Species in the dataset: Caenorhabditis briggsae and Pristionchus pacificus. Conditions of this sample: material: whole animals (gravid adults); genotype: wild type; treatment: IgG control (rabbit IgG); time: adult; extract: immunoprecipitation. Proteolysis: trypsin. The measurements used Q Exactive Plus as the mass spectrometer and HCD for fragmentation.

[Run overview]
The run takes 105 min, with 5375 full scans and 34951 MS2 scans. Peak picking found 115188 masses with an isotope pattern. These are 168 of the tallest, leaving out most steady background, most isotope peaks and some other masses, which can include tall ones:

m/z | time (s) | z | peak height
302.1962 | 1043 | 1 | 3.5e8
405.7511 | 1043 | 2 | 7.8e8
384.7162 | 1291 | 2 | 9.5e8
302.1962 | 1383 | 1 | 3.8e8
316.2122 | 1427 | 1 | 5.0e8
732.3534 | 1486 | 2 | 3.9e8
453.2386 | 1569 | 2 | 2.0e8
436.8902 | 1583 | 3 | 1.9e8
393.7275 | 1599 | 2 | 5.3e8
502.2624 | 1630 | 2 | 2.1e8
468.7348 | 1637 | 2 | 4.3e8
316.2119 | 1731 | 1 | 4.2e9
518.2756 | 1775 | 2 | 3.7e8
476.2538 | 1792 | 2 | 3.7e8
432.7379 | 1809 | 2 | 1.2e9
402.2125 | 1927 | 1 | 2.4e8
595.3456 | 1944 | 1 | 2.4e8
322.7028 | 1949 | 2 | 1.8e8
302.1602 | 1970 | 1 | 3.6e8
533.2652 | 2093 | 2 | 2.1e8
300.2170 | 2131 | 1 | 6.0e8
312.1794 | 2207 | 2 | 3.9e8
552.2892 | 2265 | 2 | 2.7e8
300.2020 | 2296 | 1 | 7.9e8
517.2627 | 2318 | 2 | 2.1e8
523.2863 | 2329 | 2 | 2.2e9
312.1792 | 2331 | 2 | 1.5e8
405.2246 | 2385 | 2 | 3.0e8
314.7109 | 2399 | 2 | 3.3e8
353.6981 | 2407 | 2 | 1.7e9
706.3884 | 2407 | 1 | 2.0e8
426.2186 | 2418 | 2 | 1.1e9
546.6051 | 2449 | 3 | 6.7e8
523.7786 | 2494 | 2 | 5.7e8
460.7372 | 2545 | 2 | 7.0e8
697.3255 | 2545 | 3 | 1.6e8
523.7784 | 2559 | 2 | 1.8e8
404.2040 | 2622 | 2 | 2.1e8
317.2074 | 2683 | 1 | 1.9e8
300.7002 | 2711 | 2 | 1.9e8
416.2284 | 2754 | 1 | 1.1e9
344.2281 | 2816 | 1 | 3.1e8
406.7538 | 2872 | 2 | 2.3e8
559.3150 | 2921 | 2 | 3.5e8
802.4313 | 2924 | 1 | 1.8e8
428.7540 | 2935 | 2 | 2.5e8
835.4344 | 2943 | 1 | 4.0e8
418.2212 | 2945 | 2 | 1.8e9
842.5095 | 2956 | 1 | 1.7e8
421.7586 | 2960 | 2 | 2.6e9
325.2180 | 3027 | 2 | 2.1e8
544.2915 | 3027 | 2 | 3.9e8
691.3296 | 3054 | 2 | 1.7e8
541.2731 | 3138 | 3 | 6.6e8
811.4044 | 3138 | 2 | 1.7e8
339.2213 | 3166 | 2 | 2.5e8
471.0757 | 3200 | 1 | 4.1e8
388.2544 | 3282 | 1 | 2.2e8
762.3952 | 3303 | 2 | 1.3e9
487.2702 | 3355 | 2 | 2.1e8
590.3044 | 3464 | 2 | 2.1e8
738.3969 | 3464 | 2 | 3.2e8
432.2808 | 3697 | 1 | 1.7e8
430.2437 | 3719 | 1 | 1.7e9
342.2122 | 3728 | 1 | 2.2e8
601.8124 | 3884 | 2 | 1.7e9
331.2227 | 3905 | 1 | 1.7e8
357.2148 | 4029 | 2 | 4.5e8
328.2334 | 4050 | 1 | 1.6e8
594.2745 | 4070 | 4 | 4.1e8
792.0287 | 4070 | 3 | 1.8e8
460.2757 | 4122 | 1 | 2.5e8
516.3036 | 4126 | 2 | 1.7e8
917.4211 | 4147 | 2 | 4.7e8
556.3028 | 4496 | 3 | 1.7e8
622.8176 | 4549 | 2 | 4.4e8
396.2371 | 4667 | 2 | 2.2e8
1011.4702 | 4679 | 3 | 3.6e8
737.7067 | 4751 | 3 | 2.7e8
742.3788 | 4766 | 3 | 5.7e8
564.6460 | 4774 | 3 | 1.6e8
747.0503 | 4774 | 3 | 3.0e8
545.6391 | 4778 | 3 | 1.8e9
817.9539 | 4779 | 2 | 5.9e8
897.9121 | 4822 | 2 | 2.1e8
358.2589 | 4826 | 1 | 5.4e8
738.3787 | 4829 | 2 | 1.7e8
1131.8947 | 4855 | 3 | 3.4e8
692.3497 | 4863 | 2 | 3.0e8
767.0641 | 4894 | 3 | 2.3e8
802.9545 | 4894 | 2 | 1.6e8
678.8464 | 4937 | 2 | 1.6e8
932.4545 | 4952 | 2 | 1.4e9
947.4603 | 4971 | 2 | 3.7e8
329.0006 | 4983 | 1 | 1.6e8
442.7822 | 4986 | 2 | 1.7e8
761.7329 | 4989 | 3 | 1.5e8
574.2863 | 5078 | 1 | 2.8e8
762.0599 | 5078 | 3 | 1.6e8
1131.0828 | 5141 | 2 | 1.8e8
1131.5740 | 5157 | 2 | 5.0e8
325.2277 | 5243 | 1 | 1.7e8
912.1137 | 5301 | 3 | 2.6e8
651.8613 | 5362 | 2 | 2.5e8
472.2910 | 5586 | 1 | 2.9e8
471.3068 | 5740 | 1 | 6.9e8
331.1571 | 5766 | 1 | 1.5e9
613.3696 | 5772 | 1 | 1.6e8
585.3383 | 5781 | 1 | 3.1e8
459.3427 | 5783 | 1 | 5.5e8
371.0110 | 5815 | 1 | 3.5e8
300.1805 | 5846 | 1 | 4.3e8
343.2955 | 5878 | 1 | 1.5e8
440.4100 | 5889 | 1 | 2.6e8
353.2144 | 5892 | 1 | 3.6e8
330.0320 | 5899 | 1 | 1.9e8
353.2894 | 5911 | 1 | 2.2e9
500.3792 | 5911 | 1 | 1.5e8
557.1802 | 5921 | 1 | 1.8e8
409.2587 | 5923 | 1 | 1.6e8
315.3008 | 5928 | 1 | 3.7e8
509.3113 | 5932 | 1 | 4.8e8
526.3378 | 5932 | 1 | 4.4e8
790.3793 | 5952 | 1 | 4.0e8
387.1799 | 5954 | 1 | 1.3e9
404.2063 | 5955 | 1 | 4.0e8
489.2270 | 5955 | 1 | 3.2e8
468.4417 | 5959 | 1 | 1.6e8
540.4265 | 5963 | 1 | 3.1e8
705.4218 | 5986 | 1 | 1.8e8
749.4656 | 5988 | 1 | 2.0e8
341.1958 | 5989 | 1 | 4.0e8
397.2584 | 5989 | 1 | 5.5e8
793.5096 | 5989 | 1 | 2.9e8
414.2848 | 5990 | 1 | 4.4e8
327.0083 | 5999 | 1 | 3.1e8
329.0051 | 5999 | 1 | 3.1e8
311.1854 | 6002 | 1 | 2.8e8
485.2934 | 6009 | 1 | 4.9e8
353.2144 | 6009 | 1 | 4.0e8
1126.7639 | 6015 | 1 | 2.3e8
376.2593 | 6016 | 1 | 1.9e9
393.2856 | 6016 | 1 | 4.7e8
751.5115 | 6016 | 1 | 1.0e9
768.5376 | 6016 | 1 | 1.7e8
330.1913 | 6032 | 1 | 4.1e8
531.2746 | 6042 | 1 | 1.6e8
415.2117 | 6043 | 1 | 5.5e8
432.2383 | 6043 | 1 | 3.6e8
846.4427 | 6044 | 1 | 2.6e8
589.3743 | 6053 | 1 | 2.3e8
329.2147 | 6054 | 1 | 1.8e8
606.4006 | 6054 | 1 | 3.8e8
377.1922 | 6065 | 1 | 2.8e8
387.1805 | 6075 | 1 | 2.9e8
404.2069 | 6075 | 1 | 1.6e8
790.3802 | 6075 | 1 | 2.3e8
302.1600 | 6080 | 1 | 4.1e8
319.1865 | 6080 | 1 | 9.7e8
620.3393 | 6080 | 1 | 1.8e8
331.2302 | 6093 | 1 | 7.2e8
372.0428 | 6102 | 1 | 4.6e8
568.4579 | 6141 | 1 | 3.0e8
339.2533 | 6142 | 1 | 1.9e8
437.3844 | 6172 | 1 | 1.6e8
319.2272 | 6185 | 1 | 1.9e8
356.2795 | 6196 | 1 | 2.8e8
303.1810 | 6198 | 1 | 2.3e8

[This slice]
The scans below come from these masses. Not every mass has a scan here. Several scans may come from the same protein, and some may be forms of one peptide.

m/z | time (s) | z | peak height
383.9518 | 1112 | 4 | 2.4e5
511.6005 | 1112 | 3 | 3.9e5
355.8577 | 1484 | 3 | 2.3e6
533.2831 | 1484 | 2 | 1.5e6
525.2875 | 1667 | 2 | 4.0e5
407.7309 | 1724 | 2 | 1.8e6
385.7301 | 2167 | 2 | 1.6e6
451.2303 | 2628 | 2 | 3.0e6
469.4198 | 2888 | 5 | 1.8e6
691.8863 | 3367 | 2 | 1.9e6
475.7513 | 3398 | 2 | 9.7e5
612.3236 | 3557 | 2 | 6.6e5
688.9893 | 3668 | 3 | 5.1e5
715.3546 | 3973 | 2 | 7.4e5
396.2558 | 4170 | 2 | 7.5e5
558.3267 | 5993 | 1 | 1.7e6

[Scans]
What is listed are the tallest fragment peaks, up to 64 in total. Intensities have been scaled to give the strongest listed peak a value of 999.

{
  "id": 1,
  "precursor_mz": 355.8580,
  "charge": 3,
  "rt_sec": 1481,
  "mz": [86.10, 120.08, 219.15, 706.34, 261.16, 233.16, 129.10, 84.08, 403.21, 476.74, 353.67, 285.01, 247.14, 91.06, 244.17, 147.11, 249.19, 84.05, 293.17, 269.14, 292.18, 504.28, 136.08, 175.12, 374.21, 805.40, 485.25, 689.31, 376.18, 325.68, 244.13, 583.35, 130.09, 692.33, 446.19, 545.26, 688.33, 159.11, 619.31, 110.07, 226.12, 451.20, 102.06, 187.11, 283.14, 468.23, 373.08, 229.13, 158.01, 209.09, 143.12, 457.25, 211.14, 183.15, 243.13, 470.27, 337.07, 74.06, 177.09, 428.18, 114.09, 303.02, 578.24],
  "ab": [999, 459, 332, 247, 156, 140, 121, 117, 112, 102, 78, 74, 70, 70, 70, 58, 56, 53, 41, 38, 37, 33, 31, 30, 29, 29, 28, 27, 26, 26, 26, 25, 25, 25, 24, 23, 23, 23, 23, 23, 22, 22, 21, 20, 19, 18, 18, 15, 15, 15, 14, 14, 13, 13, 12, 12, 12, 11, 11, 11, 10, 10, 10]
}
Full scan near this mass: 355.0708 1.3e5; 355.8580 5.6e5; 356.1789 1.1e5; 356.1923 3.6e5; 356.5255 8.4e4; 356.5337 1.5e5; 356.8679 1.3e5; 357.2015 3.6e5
Putative IDs: {"IFVSDKDNK": "99%"}
From: Uncharacterized protein (WBGene00273405, A0A4X3NWX7, Pristionchus pacificus)
Interpreted peaks: 147.11 = y1, 74.06 = y1 2+, 376.18 = y3, 504.28 = y4, 619.31 = y5, 706.34 = y6, 353.67 = y6 2+, 476.74 = y8 2+, 261.16 = b2, 805.40 = b7, 403.21 = b7 2+, 129.10 = y1-H2O, 130.09 = y1-NH3, 244.13 = y2-NH3, 688.33 = y6-H2O, 689.31 = y6-NH3, 468.23 = y8-NH3 2+, 233.16 = a2, 159.11 = internal VS-CO, 187.11 = internal VS, 219.15 = internal FV-CO, 247.14 = internal FV, 446.19 = internal SDKD, 84.08 = K-NH3 immonium, 86.10 = L/I immonium, 120.08 = F immonium

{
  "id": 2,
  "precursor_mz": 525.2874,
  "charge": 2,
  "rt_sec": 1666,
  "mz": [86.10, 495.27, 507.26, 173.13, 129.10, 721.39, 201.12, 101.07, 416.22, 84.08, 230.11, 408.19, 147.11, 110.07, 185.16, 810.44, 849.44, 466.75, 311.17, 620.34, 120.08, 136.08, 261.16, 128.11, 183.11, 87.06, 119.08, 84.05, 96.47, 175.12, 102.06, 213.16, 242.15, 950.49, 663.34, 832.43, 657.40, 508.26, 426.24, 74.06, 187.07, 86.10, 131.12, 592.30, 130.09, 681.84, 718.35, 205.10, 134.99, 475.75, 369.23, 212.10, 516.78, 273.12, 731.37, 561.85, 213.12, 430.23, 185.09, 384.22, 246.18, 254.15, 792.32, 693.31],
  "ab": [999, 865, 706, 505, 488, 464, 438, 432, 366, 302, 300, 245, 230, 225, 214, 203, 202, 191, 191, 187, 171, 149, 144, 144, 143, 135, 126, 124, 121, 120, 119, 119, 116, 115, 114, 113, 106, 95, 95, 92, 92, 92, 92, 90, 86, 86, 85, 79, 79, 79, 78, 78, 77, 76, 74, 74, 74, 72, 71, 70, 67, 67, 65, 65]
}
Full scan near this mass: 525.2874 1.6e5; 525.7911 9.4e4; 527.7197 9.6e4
Putative IDs: {"VTQTIVM(ox)NK": "99%"}
From: phosphoglucomutase (alpha-D-glucose-1,6-bisphosphate-dependent) (WBGene00112254, A0A8R1YGT6, Pristionchus pacificus)
Interpreted peaks: 147.11 = y1, 261.16 = y2, 408.19 = y3, 507.26 = y4, 620.34 = y5, 721.39 = y6, 849.44 = y7, 950.49 = y8, 475.75 = y8 2+, 201.12 = b2, 430.23 = b4, 129.10 = y1-H2O, 130.09 = y1-NH3, 832.43 = y7-NH3, 416.22 = y7-H2O 2+, 466.75 = y8-H2O 2+, 183.11 = b2-H2O, 311.17 = b3-H2O, 173.13 = a2, 516.78 = parent-NH3 2+, 185.16 = internal IV-CO, 212.10 = internal TQ-H2O, 213.16 = internal IV, 230.11 = internal TQ, 74.06 = T immonium, 84.05 = Q-NH3 immonium, 84.08 = K-NH3 immonium, 86.10 = L/I immonium, 87.06 = N immonium, 101.07 = Q immonium

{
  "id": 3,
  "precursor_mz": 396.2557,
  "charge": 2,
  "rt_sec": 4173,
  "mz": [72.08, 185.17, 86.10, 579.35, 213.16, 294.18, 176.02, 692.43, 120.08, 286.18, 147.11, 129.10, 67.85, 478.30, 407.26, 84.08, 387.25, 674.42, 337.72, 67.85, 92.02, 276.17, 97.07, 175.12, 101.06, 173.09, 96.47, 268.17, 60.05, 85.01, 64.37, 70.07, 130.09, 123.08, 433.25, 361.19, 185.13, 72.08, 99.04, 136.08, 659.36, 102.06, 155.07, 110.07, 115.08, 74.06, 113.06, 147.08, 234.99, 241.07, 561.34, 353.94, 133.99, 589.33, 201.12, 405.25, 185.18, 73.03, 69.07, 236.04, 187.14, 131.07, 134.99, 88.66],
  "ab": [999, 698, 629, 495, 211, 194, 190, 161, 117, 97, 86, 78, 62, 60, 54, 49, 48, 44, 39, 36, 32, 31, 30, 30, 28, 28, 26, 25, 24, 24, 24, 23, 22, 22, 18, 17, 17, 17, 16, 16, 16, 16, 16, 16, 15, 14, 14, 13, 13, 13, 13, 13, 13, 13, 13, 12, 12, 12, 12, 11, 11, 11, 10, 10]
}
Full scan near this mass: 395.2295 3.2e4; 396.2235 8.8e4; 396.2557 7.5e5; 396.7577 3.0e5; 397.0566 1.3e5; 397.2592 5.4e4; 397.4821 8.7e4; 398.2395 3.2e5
Putative IDs: {"VLTAIFK": "98%"}
From: phosphoglucomutase (alpha-D-glucose-1,6-bisphosphate-dependent) (WBGene00112254, A0A8R1YGT6, Pristionchus pacificus)
Interpreted peaks: 147.11 = y1, 294.18 = y2, 407.26 = y3, 478.30 = y4, 579.35 = y5, 692.43 = y6, 213.16 = b2, 129.10 = y1-H2O, 130.09 = y1-NH3, 276.17 = y2-H2O, 561.34 = y5-H2O, 674.42 = y6-H2O, 337.72 = y6-H2O 2+, 185.17 = a2, 387.25 = parent-H2O 2+, 173.09 = internal TA, 185.13 = internal AI, 268.17 = internal LTA-H2O, 286.18 = internal LTA, 72.08 = V immonium, 74.06 = T immonium, 84.08 = K-NH3 immonium, 86.10 = L/I immonium, 120.08 = F immonium

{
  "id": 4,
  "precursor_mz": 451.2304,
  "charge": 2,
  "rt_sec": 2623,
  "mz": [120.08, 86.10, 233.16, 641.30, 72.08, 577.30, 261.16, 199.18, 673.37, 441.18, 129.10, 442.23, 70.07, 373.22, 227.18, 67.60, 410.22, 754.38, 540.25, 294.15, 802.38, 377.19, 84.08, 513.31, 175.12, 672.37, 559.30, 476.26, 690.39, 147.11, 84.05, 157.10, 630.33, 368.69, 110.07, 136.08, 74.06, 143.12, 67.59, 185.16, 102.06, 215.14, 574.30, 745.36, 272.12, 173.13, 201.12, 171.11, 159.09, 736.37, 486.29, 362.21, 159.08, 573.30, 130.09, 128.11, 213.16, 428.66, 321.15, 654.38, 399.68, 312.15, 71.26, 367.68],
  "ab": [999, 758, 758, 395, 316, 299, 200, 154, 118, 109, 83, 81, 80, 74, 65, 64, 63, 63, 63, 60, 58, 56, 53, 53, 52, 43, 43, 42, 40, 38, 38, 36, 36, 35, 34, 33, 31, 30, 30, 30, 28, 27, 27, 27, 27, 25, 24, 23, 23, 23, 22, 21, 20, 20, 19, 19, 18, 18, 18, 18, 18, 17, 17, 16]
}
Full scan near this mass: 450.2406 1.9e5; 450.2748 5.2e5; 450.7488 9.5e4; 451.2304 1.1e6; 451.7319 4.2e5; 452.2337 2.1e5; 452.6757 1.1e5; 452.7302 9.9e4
Putative IDs: {"VGDAWPTR": "85%"}
From: Uncharacterized protein (WBGene00098577, A0A2A6BYU2, Pristionchus pacificus)
Interpreted peaks: 175.12 = y1, 373.22 = y3, 559.30 = y4, 630.33 = y5, 745.36 = y6, 802.38 = y7, 157.10 = b2, 272.12 = b3, 129.10 = a2, 442.23 = parent-H2O 2+, 70.07 = P immonium, 72.08 = V immonium, 74.06 = T immonium, 159.09 = W immonium

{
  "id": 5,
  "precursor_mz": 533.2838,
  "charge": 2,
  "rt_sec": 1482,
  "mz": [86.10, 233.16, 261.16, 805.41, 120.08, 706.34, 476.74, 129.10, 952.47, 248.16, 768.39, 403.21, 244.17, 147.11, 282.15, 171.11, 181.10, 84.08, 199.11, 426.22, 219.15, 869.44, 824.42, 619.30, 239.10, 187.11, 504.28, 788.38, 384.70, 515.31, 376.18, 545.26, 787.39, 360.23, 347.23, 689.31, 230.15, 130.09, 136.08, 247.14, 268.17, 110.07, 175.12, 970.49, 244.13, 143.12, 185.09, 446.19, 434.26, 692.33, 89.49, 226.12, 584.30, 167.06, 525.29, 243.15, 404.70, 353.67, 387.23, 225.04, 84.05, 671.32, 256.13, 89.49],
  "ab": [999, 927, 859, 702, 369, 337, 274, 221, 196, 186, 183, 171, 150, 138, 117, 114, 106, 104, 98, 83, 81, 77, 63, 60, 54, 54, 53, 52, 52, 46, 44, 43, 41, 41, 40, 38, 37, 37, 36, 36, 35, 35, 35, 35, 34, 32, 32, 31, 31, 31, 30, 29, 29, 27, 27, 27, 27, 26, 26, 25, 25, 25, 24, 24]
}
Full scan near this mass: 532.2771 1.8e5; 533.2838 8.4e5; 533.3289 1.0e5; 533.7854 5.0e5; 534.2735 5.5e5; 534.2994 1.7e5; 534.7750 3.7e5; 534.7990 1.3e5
The same neutral mass as scan 1, in a different charge state and at about the same time. The peaks in common include that scan's b7 2+, y1, y3, y4, y5, y6, y6 2+ and y8 2+.
Putative IDs: {"IFVSDKDNK": "99%"}
From: Uncharacterized protein (WBGene00273405, A0A4X3NWX7, Pristionchus pacificus)
Interpreted peaks: 147.11 = y1, 376.18 = y3, 504.28 = y4, 619.30 = y5, 706.34 = y6, 353.67 = y6 2+, 952.47 = y8, 476.74 = y8 2+, 261.16 = b2, 360.23 = b3, 805.41 = b7, 403.21 = b7 2+, 129.10 = y1-H2O, 130.09 = y1-NH3, 243.15 = y2-H2O, 244.13 = y2-NH3, 689.31 = y6-NH3, 788.38 = b7-NH3, 233.16 = a2, 187.11 = internal VS, 219.15 = internal FV-CO, 247.14 = internal FV, 446.19 = internal SDKD, 84.08 = K-NH3 immonium, 86.10 = L/I immonium, 120.08 = F immonium

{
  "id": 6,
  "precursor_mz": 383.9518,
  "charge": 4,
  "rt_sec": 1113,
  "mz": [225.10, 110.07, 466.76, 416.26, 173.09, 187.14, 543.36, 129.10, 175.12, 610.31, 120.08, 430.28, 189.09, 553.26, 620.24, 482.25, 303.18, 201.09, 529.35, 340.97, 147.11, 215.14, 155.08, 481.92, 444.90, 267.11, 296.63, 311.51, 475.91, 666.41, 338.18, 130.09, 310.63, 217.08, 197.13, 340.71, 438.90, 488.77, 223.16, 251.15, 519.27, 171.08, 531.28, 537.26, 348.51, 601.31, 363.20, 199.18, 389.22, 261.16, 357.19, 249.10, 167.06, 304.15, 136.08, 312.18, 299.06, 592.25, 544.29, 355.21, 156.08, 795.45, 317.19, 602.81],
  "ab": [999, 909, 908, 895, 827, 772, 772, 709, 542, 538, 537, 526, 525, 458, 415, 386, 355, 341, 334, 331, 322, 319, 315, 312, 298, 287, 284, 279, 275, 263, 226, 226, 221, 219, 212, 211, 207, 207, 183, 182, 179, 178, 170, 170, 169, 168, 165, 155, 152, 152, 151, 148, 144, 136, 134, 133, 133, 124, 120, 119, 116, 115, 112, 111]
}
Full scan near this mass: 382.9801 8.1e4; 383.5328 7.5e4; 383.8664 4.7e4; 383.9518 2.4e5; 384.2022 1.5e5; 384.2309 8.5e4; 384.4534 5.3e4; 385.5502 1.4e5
Putative IDs: {"AEIDQHKQDLAHK": "90%"}
From: Uncharacterized protein (WBGene00273405, A0A4X3NWX7, Pristionchus pacificus)
Interpreted peaks: 147.11 = y1, 355.21 = y3, 488.77 = y8 2+, 610.31 = y10 2+, 444.90 = y11 3+, 201.09 = b2, 129.10 = y1-H2O, 130.09 = y1-NH3, 338.18 = y3-NH3, 544.29 = y9-NH3 2+, 601.31 = y10-H2O 2+, 173.09 = a2, 110.07 = H immonium

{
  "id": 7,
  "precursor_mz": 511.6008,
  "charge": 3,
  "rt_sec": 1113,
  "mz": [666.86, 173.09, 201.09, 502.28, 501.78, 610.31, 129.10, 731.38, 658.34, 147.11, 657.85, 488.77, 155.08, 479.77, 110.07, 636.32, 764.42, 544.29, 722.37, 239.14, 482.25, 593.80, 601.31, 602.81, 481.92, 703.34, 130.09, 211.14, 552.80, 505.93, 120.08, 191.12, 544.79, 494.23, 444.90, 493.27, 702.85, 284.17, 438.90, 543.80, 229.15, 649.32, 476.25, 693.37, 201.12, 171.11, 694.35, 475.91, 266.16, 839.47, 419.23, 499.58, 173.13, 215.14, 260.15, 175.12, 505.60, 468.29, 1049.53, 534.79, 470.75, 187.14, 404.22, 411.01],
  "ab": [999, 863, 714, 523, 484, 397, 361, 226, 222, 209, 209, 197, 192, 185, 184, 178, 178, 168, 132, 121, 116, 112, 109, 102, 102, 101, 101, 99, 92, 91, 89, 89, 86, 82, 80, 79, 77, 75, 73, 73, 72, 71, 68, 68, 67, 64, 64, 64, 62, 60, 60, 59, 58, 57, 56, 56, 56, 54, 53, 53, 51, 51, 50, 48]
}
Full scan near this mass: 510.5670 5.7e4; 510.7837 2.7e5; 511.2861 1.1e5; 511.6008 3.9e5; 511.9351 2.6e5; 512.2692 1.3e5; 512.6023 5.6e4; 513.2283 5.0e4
Same neutral mass as scan 6, at another charge and at about the same time. The peaks in common include that scan's b2, y1, y8 2+, y10 2+ and y11 3+.
Putative IDs: {"AEIDQHKQDLAHK": "99%"}
From: Uncharacterized protein (WBGene00273405, A0A4X3NWX7, Pristionchus pacificus)
Interpreted peaks: 147.11 = y1, 284.17 = y2, 468.29 = y4, 839.47 = y7, 488.77 = y8 2+, 552.80 = y9 2+, 610.31 = y10 2+, 666.86 = y11 2+, 444.90 = y11 3+, 731.38 = y12 2+, 201.09 = b2, 129.10 = y1-H2O, 130.09 = y1-NH3, 266.16 = y2-H2O, 693.37 = y6-H2O, 694.35 = y6-NH3, 479.77 = y8-H2O 2+, 543.80 = y9-H2O 2+, 601.31 = y10-H2O 2+, 657.85 = y11-H2O 2+, 658.34 = y11-NH3 2+, 722.37 = y12-H2O 2+, 173.09 = a2, 505.60 = parent-H2O 3+, 505.93 = parent-NH3 3+, 110.07 = H immonium

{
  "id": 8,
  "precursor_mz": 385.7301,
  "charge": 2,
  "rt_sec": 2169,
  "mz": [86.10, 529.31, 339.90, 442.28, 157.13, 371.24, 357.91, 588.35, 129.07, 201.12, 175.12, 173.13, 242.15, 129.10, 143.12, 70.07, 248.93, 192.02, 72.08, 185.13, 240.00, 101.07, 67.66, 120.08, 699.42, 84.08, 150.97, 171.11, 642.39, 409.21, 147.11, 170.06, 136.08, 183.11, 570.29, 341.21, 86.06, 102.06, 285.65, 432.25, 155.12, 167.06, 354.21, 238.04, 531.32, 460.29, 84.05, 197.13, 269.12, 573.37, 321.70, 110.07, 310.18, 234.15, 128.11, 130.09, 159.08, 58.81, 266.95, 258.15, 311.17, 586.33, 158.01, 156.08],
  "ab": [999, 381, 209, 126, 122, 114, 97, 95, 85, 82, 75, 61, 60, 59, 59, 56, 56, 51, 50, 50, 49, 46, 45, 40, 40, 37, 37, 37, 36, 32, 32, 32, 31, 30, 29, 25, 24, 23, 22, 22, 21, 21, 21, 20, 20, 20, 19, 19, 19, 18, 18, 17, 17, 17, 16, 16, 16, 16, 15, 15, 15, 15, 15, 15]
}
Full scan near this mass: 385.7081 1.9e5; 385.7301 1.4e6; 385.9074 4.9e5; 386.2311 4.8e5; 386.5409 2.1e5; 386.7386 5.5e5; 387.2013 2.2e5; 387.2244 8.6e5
Putative IDs: {"AGLSAPVR": "99%"}
From: Uncharacterized protein (WBGene00273405, A0A4X3NWX7, Pristionchus pacificus)
Interpreted peaks: 175.12 = y1, 371.24 = y3, 442.28 = y4, 529.31 = y5, 642.39 = y6, 321.70 = y6 2+, 699.42 = y7, 129.07 = b2, 242.15 = b3, 354.21 = y3-NH3, 341.21 = y7-H2O 2+, 311.17 = b4-H2O, 101.07 = a2, 143.12 = internal GL-CO, 159.08 = internal SA, 171.11 = internal GL, 173.13 = internal LS-CO, 183.11 = internal LS-H2O, 197.13 = internal PV, 201.12 = internal LS, 258.15 = internal GLS, 70.07 = P immonium, 72.08 = V immonium, 86.10 = L/I immonium

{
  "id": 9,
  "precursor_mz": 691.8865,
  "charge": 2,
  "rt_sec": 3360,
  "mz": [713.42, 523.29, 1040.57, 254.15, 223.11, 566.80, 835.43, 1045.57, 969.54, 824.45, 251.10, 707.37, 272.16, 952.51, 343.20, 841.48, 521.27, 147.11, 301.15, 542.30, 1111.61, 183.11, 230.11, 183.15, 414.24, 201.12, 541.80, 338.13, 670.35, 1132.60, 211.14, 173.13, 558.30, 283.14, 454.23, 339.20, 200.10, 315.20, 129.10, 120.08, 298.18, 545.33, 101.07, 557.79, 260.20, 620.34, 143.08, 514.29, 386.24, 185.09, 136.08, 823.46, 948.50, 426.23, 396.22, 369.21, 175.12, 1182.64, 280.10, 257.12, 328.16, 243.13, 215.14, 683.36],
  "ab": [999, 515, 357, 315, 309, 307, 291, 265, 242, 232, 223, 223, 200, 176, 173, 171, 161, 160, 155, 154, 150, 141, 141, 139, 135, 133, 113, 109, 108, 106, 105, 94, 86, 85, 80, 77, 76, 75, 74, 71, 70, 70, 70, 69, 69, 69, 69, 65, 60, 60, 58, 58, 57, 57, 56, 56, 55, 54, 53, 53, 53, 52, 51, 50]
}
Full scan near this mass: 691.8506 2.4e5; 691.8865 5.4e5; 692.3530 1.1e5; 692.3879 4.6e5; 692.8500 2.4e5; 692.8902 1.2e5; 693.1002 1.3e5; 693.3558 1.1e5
Putative IDs: {"LSAAAQQPAGDIIK": "50%", "LSAAAQQPAGDILK": "50%"}
These differ only by I and L, which have the same mass.
From: Uncharacterized protein (WBGene00273405, A0A4X3NWX7, Pristionchus pacificus)
Interpreted peaks under the best match: 147.11 = y1, 260.20 = y2, 545.33 = y5, 713.42 = y7, 841.48 = y8, 969.54 = y9, 1040.57 = y10, 1111.61 = y11, 201.12 = b2, 272.16 = b3, 343.20 = b4, 414.24 = b5, 542.30 = b6, 670.35 = b7, 129.10 = y1-H2O, 823.46 = y8-H2O, 824.45 = y8-NH3, 952.51 = y9-NH3, 183.11 = b2-H2O, 254.15 = b3-H2O, 396.22 = b5-H2O, 173.13 = a2, 315.20 = a4, 386.24 = a5, 143.08 = internal AA, 200.10 = internal AQ, 230.11 = internal SAA, 257.12 = internal QQ, 301.15 = internal SAAA, 328.16 = internal AQQ, 454.23 = internal PAGDI, 101.07 = Q immonium

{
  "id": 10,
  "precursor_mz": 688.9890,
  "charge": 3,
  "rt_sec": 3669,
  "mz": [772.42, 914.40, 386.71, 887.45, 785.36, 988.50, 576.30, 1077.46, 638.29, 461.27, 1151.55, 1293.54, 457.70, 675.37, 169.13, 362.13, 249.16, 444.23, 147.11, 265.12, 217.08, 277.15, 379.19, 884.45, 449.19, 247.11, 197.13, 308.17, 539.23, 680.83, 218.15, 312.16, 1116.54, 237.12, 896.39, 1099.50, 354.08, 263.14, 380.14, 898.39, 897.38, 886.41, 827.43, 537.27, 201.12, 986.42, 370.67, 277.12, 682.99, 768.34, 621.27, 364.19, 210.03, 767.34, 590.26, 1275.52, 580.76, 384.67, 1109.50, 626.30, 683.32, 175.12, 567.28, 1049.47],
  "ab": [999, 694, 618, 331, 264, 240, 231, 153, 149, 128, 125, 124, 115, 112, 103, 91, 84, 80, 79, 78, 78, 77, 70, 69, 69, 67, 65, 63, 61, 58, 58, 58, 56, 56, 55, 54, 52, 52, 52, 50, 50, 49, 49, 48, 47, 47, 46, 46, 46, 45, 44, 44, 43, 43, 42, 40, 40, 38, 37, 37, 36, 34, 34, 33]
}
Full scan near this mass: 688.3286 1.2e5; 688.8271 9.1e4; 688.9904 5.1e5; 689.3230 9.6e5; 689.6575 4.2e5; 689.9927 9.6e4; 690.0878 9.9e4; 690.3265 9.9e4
Putative IDs: {"VAHTDNFEYTDPVDGSVAK": "99%"}
From: phosphoglucomutase (alpha-D-glucose-1,6-bisphosphate-dependent) (WBGene00112254, A0A8R1YGT6, Pristionchus pacificus)
Interpreted peaks: 147.11 = y1, 218.15 = y2, 461.27 = y5, 576.30 = y6, 675.37 = y7, 772.42 = y8, 386.71 = y8 2+, 887.45 = y9, 444.23 = y9 2+, 988.50 = y10, 1151.55 = y11, 308.17 = b3, 638.29 = b6, 785.36 = b7, 914.40 = b8, 457.70 = b8 2+, 1077.46 = b9, 539.23 = b9 2+, 1293.54 = b11, 201.12 = y2-NH3, 567.28 = y11-H2O 2+, 621.27 = b6-NH3, 767.34 = b7-H2O, 384.67 = b7-NH3 2+, 896.39 = b8-H2O, 897.38 = b8-NH3, 449.19 = b8-NH3 2+, 580.76 = b10-H2O 2+, 1275.52 = b11-H2O, 886.41 = a8, 1049.47 = a9, 683.32 = parent-NH3 3+, 169.13 = internal PV-CO, 197.13 = internal PV, 217.08 = internal TD, 237.12 = internal YT-CO, 247.11 = internal YT-H2O, 265.12 = internal YT, 277.12 = internal FE, 312.16 = internal DPV, 362.13 = internal YTD-H2O, 380.14 = internal YTD, 898.39 = b8-NH3 M+1

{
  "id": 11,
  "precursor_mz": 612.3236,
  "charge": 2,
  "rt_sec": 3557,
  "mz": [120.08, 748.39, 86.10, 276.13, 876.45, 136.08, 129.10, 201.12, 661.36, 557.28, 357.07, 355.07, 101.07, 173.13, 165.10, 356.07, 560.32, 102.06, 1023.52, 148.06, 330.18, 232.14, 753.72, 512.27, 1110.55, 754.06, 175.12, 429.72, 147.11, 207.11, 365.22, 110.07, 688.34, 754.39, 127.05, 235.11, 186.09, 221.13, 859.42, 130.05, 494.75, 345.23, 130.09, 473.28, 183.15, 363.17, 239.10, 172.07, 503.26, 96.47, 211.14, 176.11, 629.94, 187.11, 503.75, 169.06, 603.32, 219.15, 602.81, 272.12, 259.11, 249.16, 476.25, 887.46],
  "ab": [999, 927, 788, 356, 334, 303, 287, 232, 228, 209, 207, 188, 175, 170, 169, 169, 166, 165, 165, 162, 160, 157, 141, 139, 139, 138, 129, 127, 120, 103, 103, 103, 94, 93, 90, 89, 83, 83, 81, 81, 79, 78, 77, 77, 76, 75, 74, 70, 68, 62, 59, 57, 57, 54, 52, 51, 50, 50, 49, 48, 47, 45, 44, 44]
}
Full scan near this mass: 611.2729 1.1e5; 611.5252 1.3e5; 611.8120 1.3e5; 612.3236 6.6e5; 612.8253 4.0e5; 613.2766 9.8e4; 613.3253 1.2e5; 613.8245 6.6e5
Putative IDs: {"LSFQSTSQLGR": "99%"}
From: phosphoglucomutase (alpha-D-glucose-1,6-bisphosphate-dependent) (WBGene00112254, A0A8R1YGT6, Pristionchus pacificus)
Interpreted peaks: 175.12 = y1, 232.14 = y2, 345.23 = y3, 473.28 = y4, 560.32 = y5, 661.36 = y6, 748.39 = y7, 876.45 = y8, 1023.52 = y9, 512.27 = y9 2+, 1110.55 = y10, 201.12 = b2, 476.25 = b4, 859.42 = y8-NH3, 429.72 = y8-H2O 2+, 503.26 = y9-H2O 2+, 503.75 = y9-NH3 2+, 330.18 = b3-H2O, 173.13 = a2, 603.32 = parent-H2O 2+, 207.11 = internal SF-CO, 235.11 = internal SF, 276.13 = internal FQ, 363.17 = internal SFQ, 86.10 = L/I immonium, 101.07 = Q immonium, 120.08 = F immonium

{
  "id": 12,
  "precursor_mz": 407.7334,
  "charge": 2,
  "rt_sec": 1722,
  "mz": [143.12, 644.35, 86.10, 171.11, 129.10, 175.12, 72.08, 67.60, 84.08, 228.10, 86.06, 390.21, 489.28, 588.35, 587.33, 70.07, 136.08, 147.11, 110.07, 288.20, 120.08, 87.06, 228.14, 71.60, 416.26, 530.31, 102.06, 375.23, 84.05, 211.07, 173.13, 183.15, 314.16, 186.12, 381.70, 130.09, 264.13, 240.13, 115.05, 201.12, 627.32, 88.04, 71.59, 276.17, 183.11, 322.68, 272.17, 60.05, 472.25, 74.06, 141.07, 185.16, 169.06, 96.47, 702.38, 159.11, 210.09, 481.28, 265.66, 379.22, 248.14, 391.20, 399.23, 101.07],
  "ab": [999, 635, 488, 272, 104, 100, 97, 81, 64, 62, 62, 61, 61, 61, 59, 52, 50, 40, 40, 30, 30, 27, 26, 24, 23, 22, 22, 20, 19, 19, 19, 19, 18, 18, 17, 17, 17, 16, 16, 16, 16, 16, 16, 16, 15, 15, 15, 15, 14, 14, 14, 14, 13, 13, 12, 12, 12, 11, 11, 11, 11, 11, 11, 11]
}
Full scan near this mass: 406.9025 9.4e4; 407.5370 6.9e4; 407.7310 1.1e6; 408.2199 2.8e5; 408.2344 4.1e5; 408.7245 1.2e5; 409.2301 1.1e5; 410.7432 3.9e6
Putative IDs: {"GLGGNQLR": "90%"}
From: phosphoglucomutase (alpha-D-glucose-1,6-bisphosphate-dependent) (WBGene00112254, A0A8R1YGT6, Pristionchus pacificus)
Interpreted peaks: 175.12 = y1, 288.20 = y2, 416.26 = y3, 530.31 = y4, 265.66 = y4 2+, 587.33 = y5, 644.35 = y6, 322.68 = y6 2+, 379.22 = y7 2+, 171.11 = b2, 228.14 = b3, 399.23 = y3-NH3, 627.32 = y6-NH3, 314.16 = y6-NH3 2+, 143.12 = a2, 115.05 = internal GG, 84.05 = Q-NH3 immonium, 86.10 = L/I immonium, 87.06 = N immonium, 101.07 = Q immonium

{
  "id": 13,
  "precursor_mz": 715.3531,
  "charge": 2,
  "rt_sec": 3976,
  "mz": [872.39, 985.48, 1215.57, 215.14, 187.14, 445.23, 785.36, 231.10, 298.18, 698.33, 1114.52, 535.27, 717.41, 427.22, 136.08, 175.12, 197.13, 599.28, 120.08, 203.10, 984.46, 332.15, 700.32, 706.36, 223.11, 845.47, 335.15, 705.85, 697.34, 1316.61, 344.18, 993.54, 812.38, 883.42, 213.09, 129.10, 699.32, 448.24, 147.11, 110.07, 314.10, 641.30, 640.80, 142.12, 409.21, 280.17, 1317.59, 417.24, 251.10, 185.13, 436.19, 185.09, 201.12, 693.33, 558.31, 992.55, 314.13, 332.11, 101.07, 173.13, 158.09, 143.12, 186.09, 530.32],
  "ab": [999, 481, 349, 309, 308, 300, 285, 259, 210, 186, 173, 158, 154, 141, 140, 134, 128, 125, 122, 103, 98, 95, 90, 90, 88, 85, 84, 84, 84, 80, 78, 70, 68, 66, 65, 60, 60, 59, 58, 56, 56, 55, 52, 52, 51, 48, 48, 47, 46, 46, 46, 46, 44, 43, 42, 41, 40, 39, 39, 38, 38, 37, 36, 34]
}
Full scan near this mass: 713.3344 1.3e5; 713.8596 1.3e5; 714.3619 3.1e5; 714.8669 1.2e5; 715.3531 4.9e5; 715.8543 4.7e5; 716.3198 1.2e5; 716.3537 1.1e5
Putative IDs: {"ITTEISSYSIC(cam)R": "99%"}
From: phosphoglucomutase (alpha-D-glucose-1,6-bisphosphate-dependent) (WBGene00112254, A0A8R1YGT6, Pristionchus pacificus)
Interpreted peaks: 175.12 = y1, 335.15 = y2, 448.24 = y3, 535.27 = y4, 698.33 = y5, 785.36 = y6, 872.39 = y7, 985.48 = y8, 1114.52 = y9, 1215.57 = y10, 1316.61 = y11, 215.14 = b2, 445.23 = b4, 558.31 = b5, 158.09 = y1-NH3, 599.28 = y10-H2O 2+, 197.13 = b2-H2O, 298.18 = b3-H2O, 427.22 = b4-H2O, 187.14 = a2, 417.24 = a4, 530.32 = a5, 173.13 = internal IS-CO, 185.09 = internal TT-H2O, 201.12 = internal IS, 203.10 = internal TT, 213.09 = internal TE-H2O, 223.11 = internal SY-CO, 231.10 = internal TE, 251.10 = internal SY, 314.13 = internal TTE-H2O, 332.15 = internal TTE, 344.18 = internal TEI, 136.08 = Y immonium

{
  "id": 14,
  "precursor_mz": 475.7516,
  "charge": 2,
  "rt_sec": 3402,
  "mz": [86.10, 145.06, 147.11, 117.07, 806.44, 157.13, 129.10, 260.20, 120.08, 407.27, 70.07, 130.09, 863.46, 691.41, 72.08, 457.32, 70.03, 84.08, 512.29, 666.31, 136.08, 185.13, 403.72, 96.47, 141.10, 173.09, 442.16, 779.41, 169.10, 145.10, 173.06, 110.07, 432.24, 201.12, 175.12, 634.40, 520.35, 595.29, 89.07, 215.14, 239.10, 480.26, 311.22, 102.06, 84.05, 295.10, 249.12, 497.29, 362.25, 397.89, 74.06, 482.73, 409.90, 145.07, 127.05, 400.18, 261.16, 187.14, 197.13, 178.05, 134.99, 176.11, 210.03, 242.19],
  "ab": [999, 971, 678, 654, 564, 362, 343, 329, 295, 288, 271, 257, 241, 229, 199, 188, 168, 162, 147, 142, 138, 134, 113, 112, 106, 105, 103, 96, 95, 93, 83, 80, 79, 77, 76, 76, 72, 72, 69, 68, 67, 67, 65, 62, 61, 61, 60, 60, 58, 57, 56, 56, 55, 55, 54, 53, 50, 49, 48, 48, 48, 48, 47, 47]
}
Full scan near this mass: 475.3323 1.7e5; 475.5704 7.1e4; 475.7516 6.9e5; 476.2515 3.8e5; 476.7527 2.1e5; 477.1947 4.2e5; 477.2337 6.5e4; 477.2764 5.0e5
Putative IDs: unknown

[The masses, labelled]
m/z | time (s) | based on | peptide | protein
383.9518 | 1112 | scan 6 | AEIDQHKQDLAHK | Uncharacterized protein (A0A4X3NWX7)
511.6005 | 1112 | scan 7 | AEIDQHKQDLAHK | Uncharacterized protein (A0A4X3NWX7)
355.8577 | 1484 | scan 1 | IFVSDKDNK | Uncharacterized protein (A0A4X3NWX7)
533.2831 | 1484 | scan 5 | IFVSDKDNK | Uncharacterized protein (A0A4X3NWX7)
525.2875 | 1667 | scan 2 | VTQTIVM(ox)NK | phosphoglucomutase (alpha-D-glucose-1,6-bisphosphate-dependent) (A0A8R1YGT6)
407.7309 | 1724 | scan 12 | GLGGNQLR | phosphoglucomutase (alpha-D-glucose-1,6-bisphosphate-dependent) (A0A8R1YGT6)
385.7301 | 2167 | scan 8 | AGLSAPVR | Uncharacterized protein (A0A4X3NWX7)
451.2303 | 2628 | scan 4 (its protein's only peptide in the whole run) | VGDAWPTR | Uncharacterized protein (A0A2A6BYU2) (rests on one peptide)
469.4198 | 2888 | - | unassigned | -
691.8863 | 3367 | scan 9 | LSAAAQQPAGDIIK (I or L uncertain) | Uncharacterized protein (A0A4X3NWX7)
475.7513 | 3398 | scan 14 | unassigned | -
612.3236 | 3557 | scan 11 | LSFQSTSQLGR | phosphoglucomutase (alpha-D-glucose-1,6-bisphosphate-dependent) (A0A8R1YGT6)
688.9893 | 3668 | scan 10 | VAHTDNFEYTDPVDGSVAK | phosphoglucomutase (alpha-D-glucose-1,6-bisphosphate-dependent) (A0A8R1YGT6)
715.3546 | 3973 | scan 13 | ITTEISSYSIC(cam)R | phosphoglucomutase (alpha-D-glucose-1,6-bisphosphate-dependent) (A0A8R1YGT6)
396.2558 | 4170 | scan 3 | VLTAIFK | phosphoglucomutase (alpha-D-glucose-1,6-bisphosphate-dependent) (A0A8R1YGT6)
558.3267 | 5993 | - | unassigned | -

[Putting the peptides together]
- Scans 1, 5, 6, 7, 8 and 9: 4 peptides of Uncharacterized protein (WBGene00273405, A0A4X3NWX7, Pristionchus pacificus). These scans cover residues 34-56 and 67-87 of its 183 residues.
- Scans 2, 3, 10, 11, 12 and 13: 6 peptides of phosphoglucomutase (alpha-D-glucose-1,6-bisphosphate-dependent) (WBGene00112254, A0A8R1YGT6, Pristionchus pacificus). These scans cover residues 150-161, 213-220, 467-485, 1573-1579, 1634-1642 and 1781-1791 of its 1877 residues.